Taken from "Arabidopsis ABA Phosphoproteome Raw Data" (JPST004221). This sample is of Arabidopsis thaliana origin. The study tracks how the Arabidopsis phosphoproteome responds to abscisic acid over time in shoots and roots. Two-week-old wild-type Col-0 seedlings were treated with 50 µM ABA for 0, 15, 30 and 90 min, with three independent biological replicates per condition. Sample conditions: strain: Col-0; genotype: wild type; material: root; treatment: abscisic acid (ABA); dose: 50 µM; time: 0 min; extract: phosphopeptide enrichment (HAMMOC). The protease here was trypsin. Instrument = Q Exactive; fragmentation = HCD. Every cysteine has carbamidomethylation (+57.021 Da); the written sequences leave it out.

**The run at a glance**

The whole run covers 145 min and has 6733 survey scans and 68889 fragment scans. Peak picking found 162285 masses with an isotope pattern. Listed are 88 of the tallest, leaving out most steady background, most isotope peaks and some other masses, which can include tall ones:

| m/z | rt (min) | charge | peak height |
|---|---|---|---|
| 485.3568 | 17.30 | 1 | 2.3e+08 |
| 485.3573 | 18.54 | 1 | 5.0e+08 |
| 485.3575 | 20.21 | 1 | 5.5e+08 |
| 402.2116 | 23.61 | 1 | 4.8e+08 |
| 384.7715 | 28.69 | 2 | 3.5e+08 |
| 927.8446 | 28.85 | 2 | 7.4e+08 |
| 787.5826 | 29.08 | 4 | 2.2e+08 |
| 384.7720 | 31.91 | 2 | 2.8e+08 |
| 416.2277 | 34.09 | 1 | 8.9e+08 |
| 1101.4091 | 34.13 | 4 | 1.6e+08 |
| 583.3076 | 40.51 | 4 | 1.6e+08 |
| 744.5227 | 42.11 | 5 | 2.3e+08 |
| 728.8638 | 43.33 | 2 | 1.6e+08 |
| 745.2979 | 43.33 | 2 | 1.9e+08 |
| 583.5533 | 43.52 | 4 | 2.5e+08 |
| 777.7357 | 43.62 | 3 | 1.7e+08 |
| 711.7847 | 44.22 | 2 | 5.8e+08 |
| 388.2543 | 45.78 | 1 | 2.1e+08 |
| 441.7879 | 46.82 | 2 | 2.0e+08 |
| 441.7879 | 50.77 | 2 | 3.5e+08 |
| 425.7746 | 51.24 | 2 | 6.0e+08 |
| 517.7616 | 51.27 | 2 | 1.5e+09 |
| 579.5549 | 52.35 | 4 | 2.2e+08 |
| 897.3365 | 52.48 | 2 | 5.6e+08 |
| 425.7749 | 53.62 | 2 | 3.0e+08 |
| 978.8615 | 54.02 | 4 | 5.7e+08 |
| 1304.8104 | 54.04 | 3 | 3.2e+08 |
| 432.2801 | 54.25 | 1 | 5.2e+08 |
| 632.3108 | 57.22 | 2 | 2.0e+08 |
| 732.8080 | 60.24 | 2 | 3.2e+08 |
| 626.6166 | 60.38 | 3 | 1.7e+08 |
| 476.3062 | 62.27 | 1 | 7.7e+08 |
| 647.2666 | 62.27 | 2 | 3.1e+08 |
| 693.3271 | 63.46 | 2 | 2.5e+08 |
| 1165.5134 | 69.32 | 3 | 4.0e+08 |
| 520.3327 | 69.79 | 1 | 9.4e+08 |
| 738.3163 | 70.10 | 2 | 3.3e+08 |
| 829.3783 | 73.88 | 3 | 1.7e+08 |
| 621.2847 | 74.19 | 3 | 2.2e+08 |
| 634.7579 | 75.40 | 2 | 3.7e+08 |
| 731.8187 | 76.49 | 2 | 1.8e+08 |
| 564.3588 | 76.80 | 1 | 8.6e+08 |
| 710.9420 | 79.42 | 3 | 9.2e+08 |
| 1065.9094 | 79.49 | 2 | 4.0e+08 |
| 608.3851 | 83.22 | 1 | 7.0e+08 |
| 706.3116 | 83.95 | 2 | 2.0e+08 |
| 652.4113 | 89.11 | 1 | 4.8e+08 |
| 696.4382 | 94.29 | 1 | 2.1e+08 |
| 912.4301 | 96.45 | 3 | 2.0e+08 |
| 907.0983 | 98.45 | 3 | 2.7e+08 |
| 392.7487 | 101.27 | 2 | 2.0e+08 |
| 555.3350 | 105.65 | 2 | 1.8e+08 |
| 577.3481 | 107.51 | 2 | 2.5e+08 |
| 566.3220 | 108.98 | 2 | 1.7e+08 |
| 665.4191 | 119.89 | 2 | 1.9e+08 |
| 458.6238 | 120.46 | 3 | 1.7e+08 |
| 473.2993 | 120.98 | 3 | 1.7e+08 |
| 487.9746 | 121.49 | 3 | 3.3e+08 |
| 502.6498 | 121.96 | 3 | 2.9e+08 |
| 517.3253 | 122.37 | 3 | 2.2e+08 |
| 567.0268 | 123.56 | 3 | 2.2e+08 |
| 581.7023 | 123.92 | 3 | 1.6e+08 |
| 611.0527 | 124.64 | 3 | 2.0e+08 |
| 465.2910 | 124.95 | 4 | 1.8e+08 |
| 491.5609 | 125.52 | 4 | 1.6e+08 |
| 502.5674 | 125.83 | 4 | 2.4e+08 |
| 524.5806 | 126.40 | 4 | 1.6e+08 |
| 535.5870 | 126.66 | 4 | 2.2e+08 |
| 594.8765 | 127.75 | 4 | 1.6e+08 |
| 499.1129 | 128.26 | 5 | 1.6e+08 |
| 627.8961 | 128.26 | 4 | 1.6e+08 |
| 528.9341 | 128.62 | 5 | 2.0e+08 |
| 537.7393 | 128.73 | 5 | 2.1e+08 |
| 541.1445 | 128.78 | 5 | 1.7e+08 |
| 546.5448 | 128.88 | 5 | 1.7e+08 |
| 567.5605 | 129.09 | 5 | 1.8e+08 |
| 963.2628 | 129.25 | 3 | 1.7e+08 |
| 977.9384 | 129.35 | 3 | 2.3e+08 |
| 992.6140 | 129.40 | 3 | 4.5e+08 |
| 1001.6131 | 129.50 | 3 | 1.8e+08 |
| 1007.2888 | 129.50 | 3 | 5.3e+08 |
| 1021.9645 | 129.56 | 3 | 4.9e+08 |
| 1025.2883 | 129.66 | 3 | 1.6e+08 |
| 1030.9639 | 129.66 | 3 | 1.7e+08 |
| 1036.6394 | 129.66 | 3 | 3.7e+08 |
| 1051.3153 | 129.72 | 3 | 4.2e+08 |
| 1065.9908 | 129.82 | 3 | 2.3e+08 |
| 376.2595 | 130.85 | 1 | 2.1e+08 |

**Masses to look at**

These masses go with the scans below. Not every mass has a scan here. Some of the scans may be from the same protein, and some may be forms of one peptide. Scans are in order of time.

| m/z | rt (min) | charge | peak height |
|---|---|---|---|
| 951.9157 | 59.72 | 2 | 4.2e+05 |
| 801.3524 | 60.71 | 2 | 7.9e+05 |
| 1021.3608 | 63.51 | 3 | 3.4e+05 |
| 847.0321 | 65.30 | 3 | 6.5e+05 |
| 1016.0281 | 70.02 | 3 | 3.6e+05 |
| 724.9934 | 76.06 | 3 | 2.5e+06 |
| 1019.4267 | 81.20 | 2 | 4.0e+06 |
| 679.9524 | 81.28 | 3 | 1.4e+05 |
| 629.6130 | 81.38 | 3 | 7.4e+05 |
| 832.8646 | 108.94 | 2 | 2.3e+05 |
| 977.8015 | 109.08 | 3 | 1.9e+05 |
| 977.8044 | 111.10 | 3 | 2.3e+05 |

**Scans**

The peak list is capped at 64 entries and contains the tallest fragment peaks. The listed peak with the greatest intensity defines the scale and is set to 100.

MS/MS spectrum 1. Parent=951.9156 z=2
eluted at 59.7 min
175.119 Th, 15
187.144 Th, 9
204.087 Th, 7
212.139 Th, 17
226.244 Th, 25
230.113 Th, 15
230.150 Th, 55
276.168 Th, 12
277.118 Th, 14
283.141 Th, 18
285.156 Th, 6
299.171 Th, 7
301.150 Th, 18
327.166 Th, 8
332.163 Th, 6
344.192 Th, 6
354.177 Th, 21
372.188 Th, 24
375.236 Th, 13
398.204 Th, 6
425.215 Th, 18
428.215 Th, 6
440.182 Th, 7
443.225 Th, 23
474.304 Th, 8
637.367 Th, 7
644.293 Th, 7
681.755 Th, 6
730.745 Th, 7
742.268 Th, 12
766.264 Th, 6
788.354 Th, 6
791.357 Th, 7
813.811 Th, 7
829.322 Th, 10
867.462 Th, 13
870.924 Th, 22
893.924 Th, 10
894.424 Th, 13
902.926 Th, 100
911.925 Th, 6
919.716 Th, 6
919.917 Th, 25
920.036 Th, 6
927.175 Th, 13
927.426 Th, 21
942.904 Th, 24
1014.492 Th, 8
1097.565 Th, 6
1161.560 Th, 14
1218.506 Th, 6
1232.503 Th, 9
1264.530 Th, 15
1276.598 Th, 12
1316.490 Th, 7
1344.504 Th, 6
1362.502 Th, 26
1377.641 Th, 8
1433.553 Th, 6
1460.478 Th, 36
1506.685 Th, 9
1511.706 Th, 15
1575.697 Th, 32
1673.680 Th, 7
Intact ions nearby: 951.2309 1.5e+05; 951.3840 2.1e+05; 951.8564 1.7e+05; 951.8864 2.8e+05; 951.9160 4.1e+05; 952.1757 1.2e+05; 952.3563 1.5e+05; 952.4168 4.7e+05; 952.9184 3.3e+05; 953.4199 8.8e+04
Ranking:
1. TKS(+79.97)ETDFM(+15.99)TEYVVTR (prob. 99%)
Protein: Mitogen-activated protein kinase 4 (MPK4, Q39024) (or a close relative)
Fragment matches:
precursor-H3PO4++ 902.926
b2 230.150
y13-H3PO4 1575.697
precursor-CH4SO++ 919.917
precursor-H2O++ 942.904
b2-H2O 212.139
y1 175.119
y9 1161.560
y7 867.462
y3 375.236
b6 742.268
y2 276.168
y10 1276.598
y12 1506.685
y11 1377.641
y8 1014.492
y4 474.304
b3-H3PO4 299.171
y13 1673.680
b7-H3PO4 791.357
y5 637.367
b6-H3PO4 644.293
y9-CH4SO 1097.565
b4-H3PO4 428.215
y13-H3PO4++ 788.354

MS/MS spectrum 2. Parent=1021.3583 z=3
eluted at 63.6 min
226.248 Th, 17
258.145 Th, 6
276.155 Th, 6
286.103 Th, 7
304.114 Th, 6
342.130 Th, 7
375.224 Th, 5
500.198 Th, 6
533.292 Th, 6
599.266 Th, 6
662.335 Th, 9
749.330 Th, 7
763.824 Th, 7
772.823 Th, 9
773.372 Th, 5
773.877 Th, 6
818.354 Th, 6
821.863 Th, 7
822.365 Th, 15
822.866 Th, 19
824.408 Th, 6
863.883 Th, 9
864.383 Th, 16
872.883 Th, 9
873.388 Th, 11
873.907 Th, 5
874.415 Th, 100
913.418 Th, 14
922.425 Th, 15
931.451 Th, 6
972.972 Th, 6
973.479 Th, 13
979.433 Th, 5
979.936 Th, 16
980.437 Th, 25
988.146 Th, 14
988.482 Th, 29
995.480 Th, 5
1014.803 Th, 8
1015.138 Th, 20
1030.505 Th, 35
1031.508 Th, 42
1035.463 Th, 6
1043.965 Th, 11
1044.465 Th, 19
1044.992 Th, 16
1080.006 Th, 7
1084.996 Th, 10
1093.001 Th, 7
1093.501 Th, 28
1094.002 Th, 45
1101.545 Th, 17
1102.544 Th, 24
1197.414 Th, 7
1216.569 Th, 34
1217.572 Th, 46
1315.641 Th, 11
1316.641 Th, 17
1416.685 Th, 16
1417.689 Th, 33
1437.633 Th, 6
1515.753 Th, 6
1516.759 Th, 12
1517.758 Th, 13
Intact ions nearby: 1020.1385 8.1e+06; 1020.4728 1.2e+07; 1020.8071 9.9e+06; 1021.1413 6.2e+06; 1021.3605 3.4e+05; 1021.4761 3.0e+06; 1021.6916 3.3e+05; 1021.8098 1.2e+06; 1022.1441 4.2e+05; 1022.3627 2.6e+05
Ranking:
1. GEFS(+79.97)LHSDDEYEEEEEEEEDM(+15.99)NM(+15.99)K (prob. 30%)
2. GEFSLHS(+79.97)DDEYEEEEEEEEDM(+15.99)NM(+15.99)K (prob. 15%)
3. GEFSLHSDDEY(+79.97)EEEEEEEEDM(+15.99)NM(+15.99)K (prob. 15%)
Localization is not certain.
Protein: Homeobox-DDT domain protein RLT2 (RLT2, Q9FFH1), if the peptide is right
Fragment matches (best match):
b10 1197.414

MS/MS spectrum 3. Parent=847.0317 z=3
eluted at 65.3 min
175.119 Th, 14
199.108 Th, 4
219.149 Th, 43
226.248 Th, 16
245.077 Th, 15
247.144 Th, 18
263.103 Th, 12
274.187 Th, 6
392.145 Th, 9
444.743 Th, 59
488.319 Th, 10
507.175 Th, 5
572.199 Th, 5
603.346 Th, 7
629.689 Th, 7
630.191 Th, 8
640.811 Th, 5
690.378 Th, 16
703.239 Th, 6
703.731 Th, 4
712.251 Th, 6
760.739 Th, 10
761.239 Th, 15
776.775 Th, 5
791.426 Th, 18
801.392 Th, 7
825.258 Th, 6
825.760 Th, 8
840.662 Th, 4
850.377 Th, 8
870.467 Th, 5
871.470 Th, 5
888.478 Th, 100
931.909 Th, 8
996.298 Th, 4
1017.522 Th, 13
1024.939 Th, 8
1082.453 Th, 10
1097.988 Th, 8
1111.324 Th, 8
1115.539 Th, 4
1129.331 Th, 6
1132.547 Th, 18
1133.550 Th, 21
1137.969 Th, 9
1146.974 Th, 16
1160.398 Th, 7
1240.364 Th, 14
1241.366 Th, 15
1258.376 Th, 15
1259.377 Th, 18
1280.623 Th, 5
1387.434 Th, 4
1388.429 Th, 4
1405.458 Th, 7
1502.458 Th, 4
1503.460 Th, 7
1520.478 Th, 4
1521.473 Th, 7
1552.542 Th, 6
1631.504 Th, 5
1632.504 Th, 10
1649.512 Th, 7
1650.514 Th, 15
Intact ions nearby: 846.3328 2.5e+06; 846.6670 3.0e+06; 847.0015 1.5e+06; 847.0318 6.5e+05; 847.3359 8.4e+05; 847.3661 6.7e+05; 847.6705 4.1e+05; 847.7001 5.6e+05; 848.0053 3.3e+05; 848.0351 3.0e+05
Ranking:
1. FVEDGEYGNALEMGKNS(+79.97)NQAGTK (prob. 45%)
2. FVEDGEYGNALEMGKNSNQAGT(+79.97)K (prob. 40%)
Localization is not certain.
Protein: Sugar transport protein 1 (STP1, P23586)
Fragment matches (best match):
a2 219.149
b2 247.144
y21++ 1146.974
y19++ 1024.939
y21-H3PO4++ 1097.988
y16++ 850.377
y17++ 931.909
y8-H3PO4 801.392

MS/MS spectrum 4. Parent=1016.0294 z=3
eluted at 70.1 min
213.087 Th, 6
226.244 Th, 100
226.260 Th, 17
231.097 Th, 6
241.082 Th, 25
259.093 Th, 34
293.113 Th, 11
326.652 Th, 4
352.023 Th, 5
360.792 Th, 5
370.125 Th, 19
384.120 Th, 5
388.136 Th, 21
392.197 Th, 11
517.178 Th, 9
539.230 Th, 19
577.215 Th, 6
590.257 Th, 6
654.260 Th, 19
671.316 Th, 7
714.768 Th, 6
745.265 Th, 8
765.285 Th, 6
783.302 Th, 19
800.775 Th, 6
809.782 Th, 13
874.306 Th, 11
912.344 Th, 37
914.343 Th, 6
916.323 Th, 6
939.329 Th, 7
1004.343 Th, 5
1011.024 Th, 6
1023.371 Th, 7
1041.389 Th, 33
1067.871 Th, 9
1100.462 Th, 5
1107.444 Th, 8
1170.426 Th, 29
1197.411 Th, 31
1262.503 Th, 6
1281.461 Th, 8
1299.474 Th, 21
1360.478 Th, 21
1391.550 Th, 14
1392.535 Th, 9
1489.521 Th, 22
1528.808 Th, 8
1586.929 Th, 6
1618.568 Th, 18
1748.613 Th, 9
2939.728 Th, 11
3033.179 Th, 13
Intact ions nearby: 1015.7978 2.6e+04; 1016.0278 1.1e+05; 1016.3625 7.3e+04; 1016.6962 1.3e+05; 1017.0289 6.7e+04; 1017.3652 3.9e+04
Ranking:
1. GEFSLHS(+79.97)DDEYEEEEEEEEDM(+15.99)NMK (prob. 85%)
2. GEFS(+79.97)LHSDDEYEEEEEEEEDM(+15.99)NMK (prob. 10%)
Localization is not certain.
Protein: Homeobox-DDT domain protein RLT2 (RLT2, Q9FFH1)
Fragment matches (best match):
y7 912.344
int(EE) 259.093
y8 1041.389
b10 1197.411
y9 1170.426
int(EE-H2O) 241.082
b12 1489.521
b11 1360.478
int(EEE) 388.136
y10 1299.474
y6 783.302
y4 539.230
int(EEE-H2O) 370.125
y5 654.260
b13 1618.568
b12-H3PO4 1391.550
b13++ 809.782
y3 392.197
b14++ 874.306
int(EY) 293.113
b17++ 1067.871
int(EEEE) 517.178
y10-H2O 1281.461
b12++ 745.265
b6 671.316
y8-H2O 1023.371
b13-H2O++ 800.775
b11-H3PO4 1262.503
y11++ 714.768
int(EE-CO) 231.097
y14-H2O++ 916.323
y6-H2O 765.285

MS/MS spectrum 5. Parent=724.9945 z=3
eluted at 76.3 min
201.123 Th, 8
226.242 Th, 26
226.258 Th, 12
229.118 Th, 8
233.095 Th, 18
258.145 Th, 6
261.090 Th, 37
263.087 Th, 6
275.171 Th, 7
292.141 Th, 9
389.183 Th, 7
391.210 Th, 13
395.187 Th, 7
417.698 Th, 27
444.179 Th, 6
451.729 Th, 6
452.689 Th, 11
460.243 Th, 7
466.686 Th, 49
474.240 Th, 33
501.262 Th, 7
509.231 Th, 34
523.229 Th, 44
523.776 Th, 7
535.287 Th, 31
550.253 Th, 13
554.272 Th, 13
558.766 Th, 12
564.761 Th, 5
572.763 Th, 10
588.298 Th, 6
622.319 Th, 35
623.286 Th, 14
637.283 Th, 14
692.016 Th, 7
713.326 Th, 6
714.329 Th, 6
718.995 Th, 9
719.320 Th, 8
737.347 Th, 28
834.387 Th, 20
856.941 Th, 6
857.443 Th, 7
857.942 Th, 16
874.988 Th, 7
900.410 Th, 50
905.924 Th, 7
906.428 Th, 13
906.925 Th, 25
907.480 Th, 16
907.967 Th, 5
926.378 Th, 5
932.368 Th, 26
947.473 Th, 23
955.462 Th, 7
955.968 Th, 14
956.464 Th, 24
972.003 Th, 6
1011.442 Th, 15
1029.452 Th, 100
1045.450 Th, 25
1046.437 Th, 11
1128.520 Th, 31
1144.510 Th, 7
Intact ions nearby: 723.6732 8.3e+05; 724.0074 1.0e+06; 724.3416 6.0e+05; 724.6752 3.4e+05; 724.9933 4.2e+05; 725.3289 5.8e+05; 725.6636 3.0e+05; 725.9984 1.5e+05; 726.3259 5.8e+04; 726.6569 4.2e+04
Ranking:
1. PGHVYS(+79.97)PNLVEYDSPYQK (prob. 99%)
Protein: Homeobox-DDT domain protein RLT2 (RLT2, Q9FFH1)
Fragment matches:
y8 1029.452
y7 900.410
b8++ 466.686
b9++ 523.229
y5 622.319
b9-H3PO4++ 474.240
y9 1128.520
y4 535.287
y6 737.347
b8-H3PO4++ 417.698
b8 932.368
b9 1045.450
b9-H3PO4 947.473
b8-H3PO4 834.387
y8-H2O 1011.442
b11++ 637.283
b4 391.210
b5 554.272
b10++ 572.763
precursor-H2O+++ 718.995
b3 292.141
int(VE-CO) 201.123
precursor-NH3+++ 719.320
int(VE) 229.118
int(PYQ) 389.183
b10 1144.510
y2 275.171
b10-H3PO4++ 523.776
b11-H3PO4++ 588.298
y2-NH3 258.145
y9++ 564.761

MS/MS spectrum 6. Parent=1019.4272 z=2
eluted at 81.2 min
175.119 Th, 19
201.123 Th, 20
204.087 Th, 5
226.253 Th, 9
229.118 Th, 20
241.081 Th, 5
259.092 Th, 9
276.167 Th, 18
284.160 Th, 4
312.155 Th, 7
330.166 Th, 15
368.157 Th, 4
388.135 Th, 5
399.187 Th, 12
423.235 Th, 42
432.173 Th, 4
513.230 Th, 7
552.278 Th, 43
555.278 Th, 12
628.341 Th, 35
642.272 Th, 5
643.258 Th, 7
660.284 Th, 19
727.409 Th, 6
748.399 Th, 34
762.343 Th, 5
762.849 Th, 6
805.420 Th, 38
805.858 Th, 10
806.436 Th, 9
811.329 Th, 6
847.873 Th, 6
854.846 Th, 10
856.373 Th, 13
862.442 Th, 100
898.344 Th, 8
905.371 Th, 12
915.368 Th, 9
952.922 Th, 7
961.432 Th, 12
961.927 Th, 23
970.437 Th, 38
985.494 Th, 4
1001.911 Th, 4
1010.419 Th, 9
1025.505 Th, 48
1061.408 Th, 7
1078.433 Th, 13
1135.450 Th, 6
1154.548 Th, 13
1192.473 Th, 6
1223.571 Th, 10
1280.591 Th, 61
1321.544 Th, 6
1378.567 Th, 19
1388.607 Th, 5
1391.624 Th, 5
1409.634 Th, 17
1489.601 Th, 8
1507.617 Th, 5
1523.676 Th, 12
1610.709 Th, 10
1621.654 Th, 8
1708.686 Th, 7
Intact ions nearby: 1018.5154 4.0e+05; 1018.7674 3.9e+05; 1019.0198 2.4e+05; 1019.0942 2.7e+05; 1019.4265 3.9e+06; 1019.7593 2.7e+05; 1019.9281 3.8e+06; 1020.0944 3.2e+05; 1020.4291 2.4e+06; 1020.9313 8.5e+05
Ranking:
1. DLTSNEGS(+79.97)EYGGPVEFTR (prob. 99%)
Protein: Kinesin-like protein KIN-14M (KIN14M, P46864)
Fragment matches:
y8 862.442
y12-H3PO4 1280.591
y9 1025.505
y4 552.278
y3 423.235
precursor-H3PO4++ 970.437
y7 805.420
y6 748.399
a2 201.123
b2 229.118
y1 175.119
y12 1378.567
b6 660.284
y2 276.167
y13-H3PO4 1409.634
b3 330.166
y10 1154.548
b10-H3PO4 1078.433
y14-H3PO4 1523.676
y16++ 905.371
b4-H2O 399.187
y15-H3PO4++ 805.858
y15-H3PO4 1610.709
y15++ 854.846
y11-H3PO4 1223.571
precursor-H2O++ 1010.419
b9-H3PO4 915.368
y14 1621.654
y13-H2O 1489.601
b3-H2O 312.155
b6-NH3 643.258
b5-H2O 513.230
y15 1708.686
y11 1321.544
b12-H3PO4 1192.473
b11-H3PO4 1135.450
y14-H3PO4++ isotope 762.849
y14++ 811.329
y14-H3PO4++ 762.343
b14-H3PO4 1388.607
y13 1507.617
b6-H2O 642.272
int(TSNE) 432.173

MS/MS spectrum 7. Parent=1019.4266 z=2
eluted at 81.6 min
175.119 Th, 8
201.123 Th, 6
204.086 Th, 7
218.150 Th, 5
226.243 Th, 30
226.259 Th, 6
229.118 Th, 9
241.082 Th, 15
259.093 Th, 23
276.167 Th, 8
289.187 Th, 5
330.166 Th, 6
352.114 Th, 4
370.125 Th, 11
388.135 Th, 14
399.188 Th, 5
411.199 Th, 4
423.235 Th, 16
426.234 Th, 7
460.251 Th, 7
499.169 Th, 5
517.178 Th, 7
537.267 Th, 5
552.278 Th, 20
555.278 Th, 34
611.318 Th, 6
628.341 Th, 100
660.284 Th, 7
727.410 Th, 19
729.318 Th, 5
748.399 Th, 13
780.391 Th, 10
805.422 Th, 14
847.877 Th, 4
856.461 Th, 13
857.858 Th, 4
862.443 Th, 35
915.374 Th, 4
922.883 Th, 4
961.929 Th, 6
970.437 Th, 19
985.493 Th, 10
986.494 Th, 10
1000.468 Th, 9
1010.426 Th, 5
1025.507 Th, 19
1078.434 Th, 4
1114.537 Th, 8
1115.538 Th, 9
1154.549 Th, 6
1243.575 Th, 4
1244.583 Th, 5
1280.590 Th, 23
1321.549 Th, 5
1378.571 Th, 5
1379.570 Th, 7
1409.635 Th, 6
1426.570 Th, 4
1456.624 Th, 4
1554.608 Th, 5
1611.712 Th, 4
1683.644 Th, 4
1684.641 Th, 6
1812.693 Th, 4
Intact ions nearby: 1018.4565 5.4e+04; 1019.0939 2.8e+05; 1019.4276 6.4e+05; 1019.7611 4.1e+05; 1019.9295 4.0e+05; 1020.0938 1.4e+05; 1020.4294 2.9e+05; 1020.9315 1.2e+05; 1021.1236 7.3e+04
The same precursor as scan 6 and at about the same time. The peaks in common include that scan's y4, y6, y7, y8, y9, y10, y11 and y12.
Ranking:
1. DLTSNEGS(+79.97)EYGGPVEFTR (prob. 99%)
Protein: Kinesin-like protein KIN-14M (KIN14M, P46864)
Fragment matches:
y8 862.443
y12-H3PO4 1280.590
y4 552.278
y9 1025.507
precursor-H3PO4++ 970.437
y3 423.235
y7 805.422
y6 748.399
b2 229.118
y2 276.167
y1 175.119
b6 660.284
y12 isotope 1379.570
a2 201.123
b3 330.166
y10 1154.549
y13-H3PO4 1409.635
b4-H2O 399.188
y12 1378.571
precursor-H2O++ 1010.426
y11 1321.549
b10-H3PO4 1078.434
b9-H3PO4 915.374

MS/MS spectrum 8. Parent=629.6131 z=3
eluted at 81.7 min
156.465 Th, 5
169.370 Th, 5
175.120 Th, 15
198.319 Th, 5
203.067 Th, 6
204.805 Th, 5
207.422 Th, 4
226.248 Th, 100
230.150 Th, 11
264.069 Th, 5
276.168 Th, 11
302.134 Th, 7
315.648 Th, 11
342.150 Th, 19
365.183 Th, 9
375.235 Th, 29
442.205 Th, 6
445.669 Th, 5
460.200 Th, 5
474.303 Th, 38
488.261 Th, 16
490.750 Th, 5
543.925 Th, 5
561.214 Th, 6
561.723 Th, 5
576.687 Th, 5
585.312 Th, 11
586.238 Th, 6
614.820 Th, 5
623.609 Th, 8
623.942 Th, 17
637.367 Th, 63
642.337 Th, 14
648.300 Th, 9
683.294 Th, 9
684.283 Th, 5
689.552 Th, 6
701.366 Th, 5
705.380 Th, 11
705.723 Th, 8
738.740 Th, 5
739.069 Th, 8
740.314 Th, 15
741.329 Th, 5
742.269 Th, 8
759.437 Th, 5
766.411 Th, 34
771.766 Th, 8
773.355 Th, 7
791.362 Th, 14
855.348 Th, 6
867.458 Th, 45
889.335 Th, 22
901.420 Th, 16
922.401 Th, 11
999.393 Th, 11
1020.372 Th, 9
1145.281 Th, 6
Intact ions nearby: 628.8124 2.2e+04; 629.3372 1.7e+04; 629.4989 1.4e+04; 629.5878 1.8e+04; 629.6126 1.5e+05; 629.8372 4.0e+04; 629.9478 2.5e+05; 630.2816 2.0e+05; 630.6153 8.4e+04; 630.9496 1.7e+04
Against scan 1, the neutral mass is about 16.00 Da lighter. Recurring here: that scan's b2, b6, y1, y2, y3, y4, y5 and y7.
Ranking:
1. TKS(+79.97)ETDFMTEYVVTR (prob. 70%)
2. TKSET(+79.97)DFMTEYVVTR (prob. 25%)
3. T(+79.97)KSETDFMTEYVVTR (prob. 5%)
Localization is not certain.
Protein: Mitogen-activated protein kinase 4 (MPK4, Q39024) (or a close relative)
Fragment matches (best match):
y5 637.367
y7 867.458
y4 474.303
y6 766.411
y3 375.235
b7 889.335
precursor-NH3+++ 623.942
y1 175.120
b7-H3PO4 791.362
b2 230.150
y2 276.168
b8-H3PO4 922.401
b8 1020.372
b6 742.269
precursor-H2O+++ 623.609
b9++ 561.214
y8-H2O++ 490.750

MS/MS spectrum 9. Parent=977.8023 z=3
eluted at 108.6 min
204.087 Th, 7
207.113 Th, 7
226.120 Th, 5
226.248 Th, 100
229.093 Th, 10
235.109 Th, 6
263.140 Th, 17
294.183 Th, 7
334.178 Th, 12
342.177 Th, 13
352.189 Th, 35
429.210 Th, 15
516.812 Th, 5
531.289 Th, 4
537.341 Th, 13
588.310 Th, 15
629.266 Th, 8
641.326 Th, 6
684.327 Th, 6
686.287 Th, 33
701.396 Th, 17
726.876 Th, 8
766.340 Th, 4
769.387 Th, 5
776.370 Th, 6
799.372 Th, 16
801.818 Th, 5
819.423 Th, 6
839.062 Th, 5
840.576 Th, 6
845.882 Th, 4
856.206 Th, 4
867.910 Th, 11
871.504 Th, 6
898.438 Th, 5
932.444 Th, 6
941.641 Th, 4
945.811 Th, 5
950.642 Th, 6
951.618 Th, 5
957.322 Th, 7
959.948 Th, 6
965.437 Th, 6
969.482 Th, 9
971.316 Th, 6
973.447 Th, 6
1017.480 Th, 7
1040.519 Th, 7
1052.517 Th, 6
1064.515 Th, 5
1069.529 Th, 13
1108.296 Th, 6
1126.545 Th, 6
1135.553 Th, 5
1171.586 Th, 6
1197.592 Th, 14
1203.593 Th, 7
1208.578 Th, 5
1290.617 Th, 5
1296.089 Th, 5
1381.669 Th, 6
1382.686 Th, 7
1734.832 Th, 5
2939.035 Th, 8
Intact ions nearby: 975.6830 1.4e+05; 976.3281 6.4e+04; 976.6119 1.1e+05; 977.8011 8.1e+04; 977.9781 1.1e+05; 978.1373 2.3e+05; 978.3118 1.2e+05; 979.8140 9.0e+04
Ranking:
1. NNLSPSASQGIGAPSPYSYAAVLGSSLS(+79.97)R (prob. 50%)
2. NNLSPSASQGIGAPSPYSYAAVLGSS(+79.97)LSR (prob. 25%)
3. NNLSPSASQGIGAPSPYSYAAVLGS(+79.97)SLSR (prob. 20%)
Localization is not certain.
Protein: Pumilio homolog 2 (APUM2, Q9ZW06) (or a close relative)
Fragment matches (best match):
y6 686.287
y7-H3PO4 701.396
y7 799.372
y6-H3PO4 588.310
b4 429.210
b13 1197.592
b11 1069.529
b3 342.177
y16++ 867.910
b2 229.093
y9 969.482
y5 629.266
y14-H3PO4++ 726.876
y11 1203.593
y10 1040.519
y9-H3PO4 871.504
b7 684.327
b11-NH3 1052.517
b15 1381.669
b12 1126.545
y16 1734.832
y8 898.438
y12 1290.617
int(GAP) 226.120
y5-H3PO4 531.289

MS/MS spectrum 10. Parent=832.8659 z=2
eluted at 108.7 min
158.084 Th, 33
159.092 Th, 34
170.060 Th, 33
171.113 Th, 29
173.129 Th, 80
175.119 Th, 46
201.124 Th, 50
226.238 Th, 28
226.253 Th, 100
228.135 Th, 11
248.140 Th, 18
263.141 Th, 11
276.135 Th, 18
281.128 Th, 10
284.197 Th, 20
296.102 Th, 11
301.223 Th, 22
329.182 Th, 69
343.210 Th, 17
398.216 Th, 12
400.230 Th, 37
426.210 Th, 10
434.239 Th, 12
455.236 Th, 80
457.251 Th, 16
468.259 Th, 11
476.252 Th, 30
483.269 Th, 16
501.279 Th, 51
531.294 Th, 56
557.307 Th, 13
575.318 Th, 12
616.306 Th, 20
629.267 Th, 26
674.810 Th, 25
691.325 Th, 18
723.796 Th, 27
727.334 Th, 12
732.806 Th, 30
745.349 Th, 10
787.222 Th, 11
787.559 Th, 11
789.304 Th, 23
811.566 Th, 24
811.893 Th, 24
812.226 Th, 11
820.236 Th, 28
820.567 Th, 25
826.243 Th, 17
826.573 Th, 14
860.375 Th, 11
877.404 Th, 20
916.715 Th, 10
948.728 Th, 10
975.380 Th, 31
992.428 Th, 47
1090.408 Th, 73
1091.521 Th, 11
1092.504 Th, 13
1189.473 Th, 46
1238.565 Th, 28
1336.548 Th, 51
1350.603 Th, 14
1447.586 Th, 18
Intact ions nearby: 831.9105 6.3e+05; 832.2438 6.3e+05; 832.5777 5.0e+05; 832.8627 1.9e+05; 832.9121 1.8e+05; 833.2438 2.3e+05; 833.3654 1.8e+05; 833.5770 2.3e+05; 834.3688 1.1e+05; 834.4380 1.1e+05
Ranking:
1. TVQFVDWCPT(+79.97)GFK (prob. 99%)
Protein: Tubulin alpha-5 chain (TUBA5, B9DHQ0)
Fragment matches:
a2 173.129
y8 1090.408
b3 329.182
y5-H3PO4 531.294
y10 1336.548
b2 201.124
y8-H3PO4 992.428
y9 1189.473
imm W 159.092
y7 975.380
b4 476.252
y11++ 732.806
y10-H3PO4 1238.565
y11-H2O++ 723.796
y5 629.267
y6 789.304
y7-H3PO4 877.404
int(QF-CO) 248.140
y11-NH3 1447.586
y6-H3PO4 691.325
int(QF) 276.135
b5-H2O 557.307
y4-H3PO4 434.239
b5 575.318
int(VQ) 228.135

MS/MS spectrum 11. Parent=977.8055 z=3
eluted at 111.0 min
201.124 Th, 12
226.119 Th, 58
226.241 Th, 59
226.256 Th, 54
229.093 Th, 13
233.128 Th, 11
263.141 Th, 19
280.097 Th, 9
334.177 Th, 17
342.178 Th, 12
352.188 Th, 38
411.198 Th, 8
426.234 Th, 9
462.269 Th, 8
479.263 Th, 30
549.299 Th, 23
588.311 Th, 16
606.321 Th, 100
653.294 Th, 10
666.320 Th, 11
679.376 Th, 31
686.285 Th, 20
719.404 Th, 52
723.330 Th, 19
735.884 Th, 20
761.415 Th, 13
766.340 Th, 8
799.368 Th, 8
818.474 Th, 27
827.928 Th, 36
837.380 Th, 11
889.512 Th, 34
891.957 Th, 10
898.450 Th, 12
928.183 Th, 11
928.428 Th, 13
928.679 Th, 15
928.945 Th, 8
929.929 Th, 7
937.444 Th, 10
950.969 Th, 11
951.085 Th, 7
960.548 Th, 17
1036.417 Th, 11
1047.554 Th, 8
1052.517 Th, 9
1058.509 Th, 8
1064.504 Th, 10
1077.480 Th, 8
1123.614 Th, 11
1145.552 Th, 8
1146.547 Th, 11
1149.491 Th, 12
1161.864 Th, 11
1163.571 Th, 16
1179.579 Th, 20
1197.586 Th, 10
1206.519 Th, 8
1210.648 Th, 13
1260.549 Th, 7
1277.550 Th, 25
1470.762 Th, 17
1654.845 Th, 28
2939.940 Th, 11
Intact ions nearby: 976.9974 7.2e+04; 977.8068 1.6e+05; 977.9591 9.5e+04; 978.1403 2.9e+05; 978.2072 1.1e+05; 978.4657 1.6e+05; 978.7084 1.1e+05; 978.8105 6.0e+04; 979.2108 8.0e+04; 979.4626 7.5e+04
Ranking:
1. NNLS(+79.97)PSASQGIGAPSPYSYAAVLGSSLSR (prob. 85%)
2. NNLSPS(+79.97)ASQGIGAPSPYSYAAVLGSSLSR (prob. 10%)
3. NNLSPSAS(+79.97)QGIGAPSPYSYAAVLGSSLSR (prob. 5%)
Localization is not certain.
Protein: Pumilio homolog 2 (APUM2, Q9ZW06) (or a close relative)
Fragment matches (best match):
y6 606.321
int(GAP) 226.119
y7 719.404
y16++ 827.928
y9 889.512
y16 1654.845
y8 818.474
b13 1277.550
y5 549.299
b13-H3PO4 1179.579
y14++ 735.884
y14 1470.762
y10 960.548
y6-H2O 588.311
b2 229.093
y12 1210.648
b11 1149.491
b3 342.178
int(SL) 201.124
b7-H3PO4 666.320
y11 1123.614
b10 1036.417
y18++ 891.957
int(PYSYAA) 653.294
b4-H3PO4 411.198
y4 462.269
b12 1206.519

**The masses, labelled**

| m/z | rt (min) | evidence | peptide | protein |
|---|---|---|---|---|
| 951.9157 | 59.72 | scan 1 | TKS(+79.97)ETDFM(+15.99)TEYVVTR | MPK4 (or a close relative) |
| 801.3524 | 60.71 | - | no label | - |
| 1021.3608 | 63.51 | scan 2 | GEFS(+79.97)LHSDDEYEEEEEEEEDM(+15.99)NM(+15.99)K (only a guess) | RLT2, if the peptide is right |
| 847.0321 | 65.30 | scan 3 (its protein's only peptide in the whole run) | FVEDGEYGNALEMGKNS(+79.97)NQAGTK (site uncertain) | STP1 (rests on one peptide) |
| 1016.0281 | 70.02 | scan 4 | GEFSLHS(+79.97)DDEYEEEEEEEEDM(+15.99)NMK (site uncertain) | RLT2 |
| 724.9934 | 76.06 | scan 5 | PGHVYS(+79.97)PNLVEYDSPYQK | RLT2 |
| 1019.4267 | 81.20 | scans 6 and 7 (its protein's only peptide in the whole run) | DLTSNEGS(+79.97)EYGGPVEFTR | KIN14M (rests on one peptide) |
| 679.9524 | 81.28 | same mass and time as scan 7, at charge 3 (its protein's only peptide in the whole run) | DLTSNEGS(+79.97)EYGGPVEFTR | KIN14M (rests on one peptide) |
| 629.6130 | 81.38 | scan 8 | TKS(+79.97)ETDFMTEYVVTR (site uncertain) | MPK4 (or a close relative) |
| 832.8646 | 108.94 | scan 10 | TVQFVDWCPT(+79.97)GFK | TUBA5 |
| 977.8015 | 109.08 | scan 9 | NNLSPSASQGIGAPSPYSYAAVLGSSLS(+79.97)R (site uncertain) | APUM2 (or a close relative) |
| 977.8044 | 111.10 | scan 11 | NNLS(+79.97)PSASQGIGAPSPYSYAAVLGSSLSR (site uncertain) | APUM2 (or a close relative) |

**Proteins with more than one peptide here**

- Scans 4 and 5: 2 peptides of Homeobox-DDT domain protein RLT2 (RLT2, Q9FFH1). These scans cover residues 274-291 and 1616-1639 of its 1694 residues. Scan 2 may belong here too.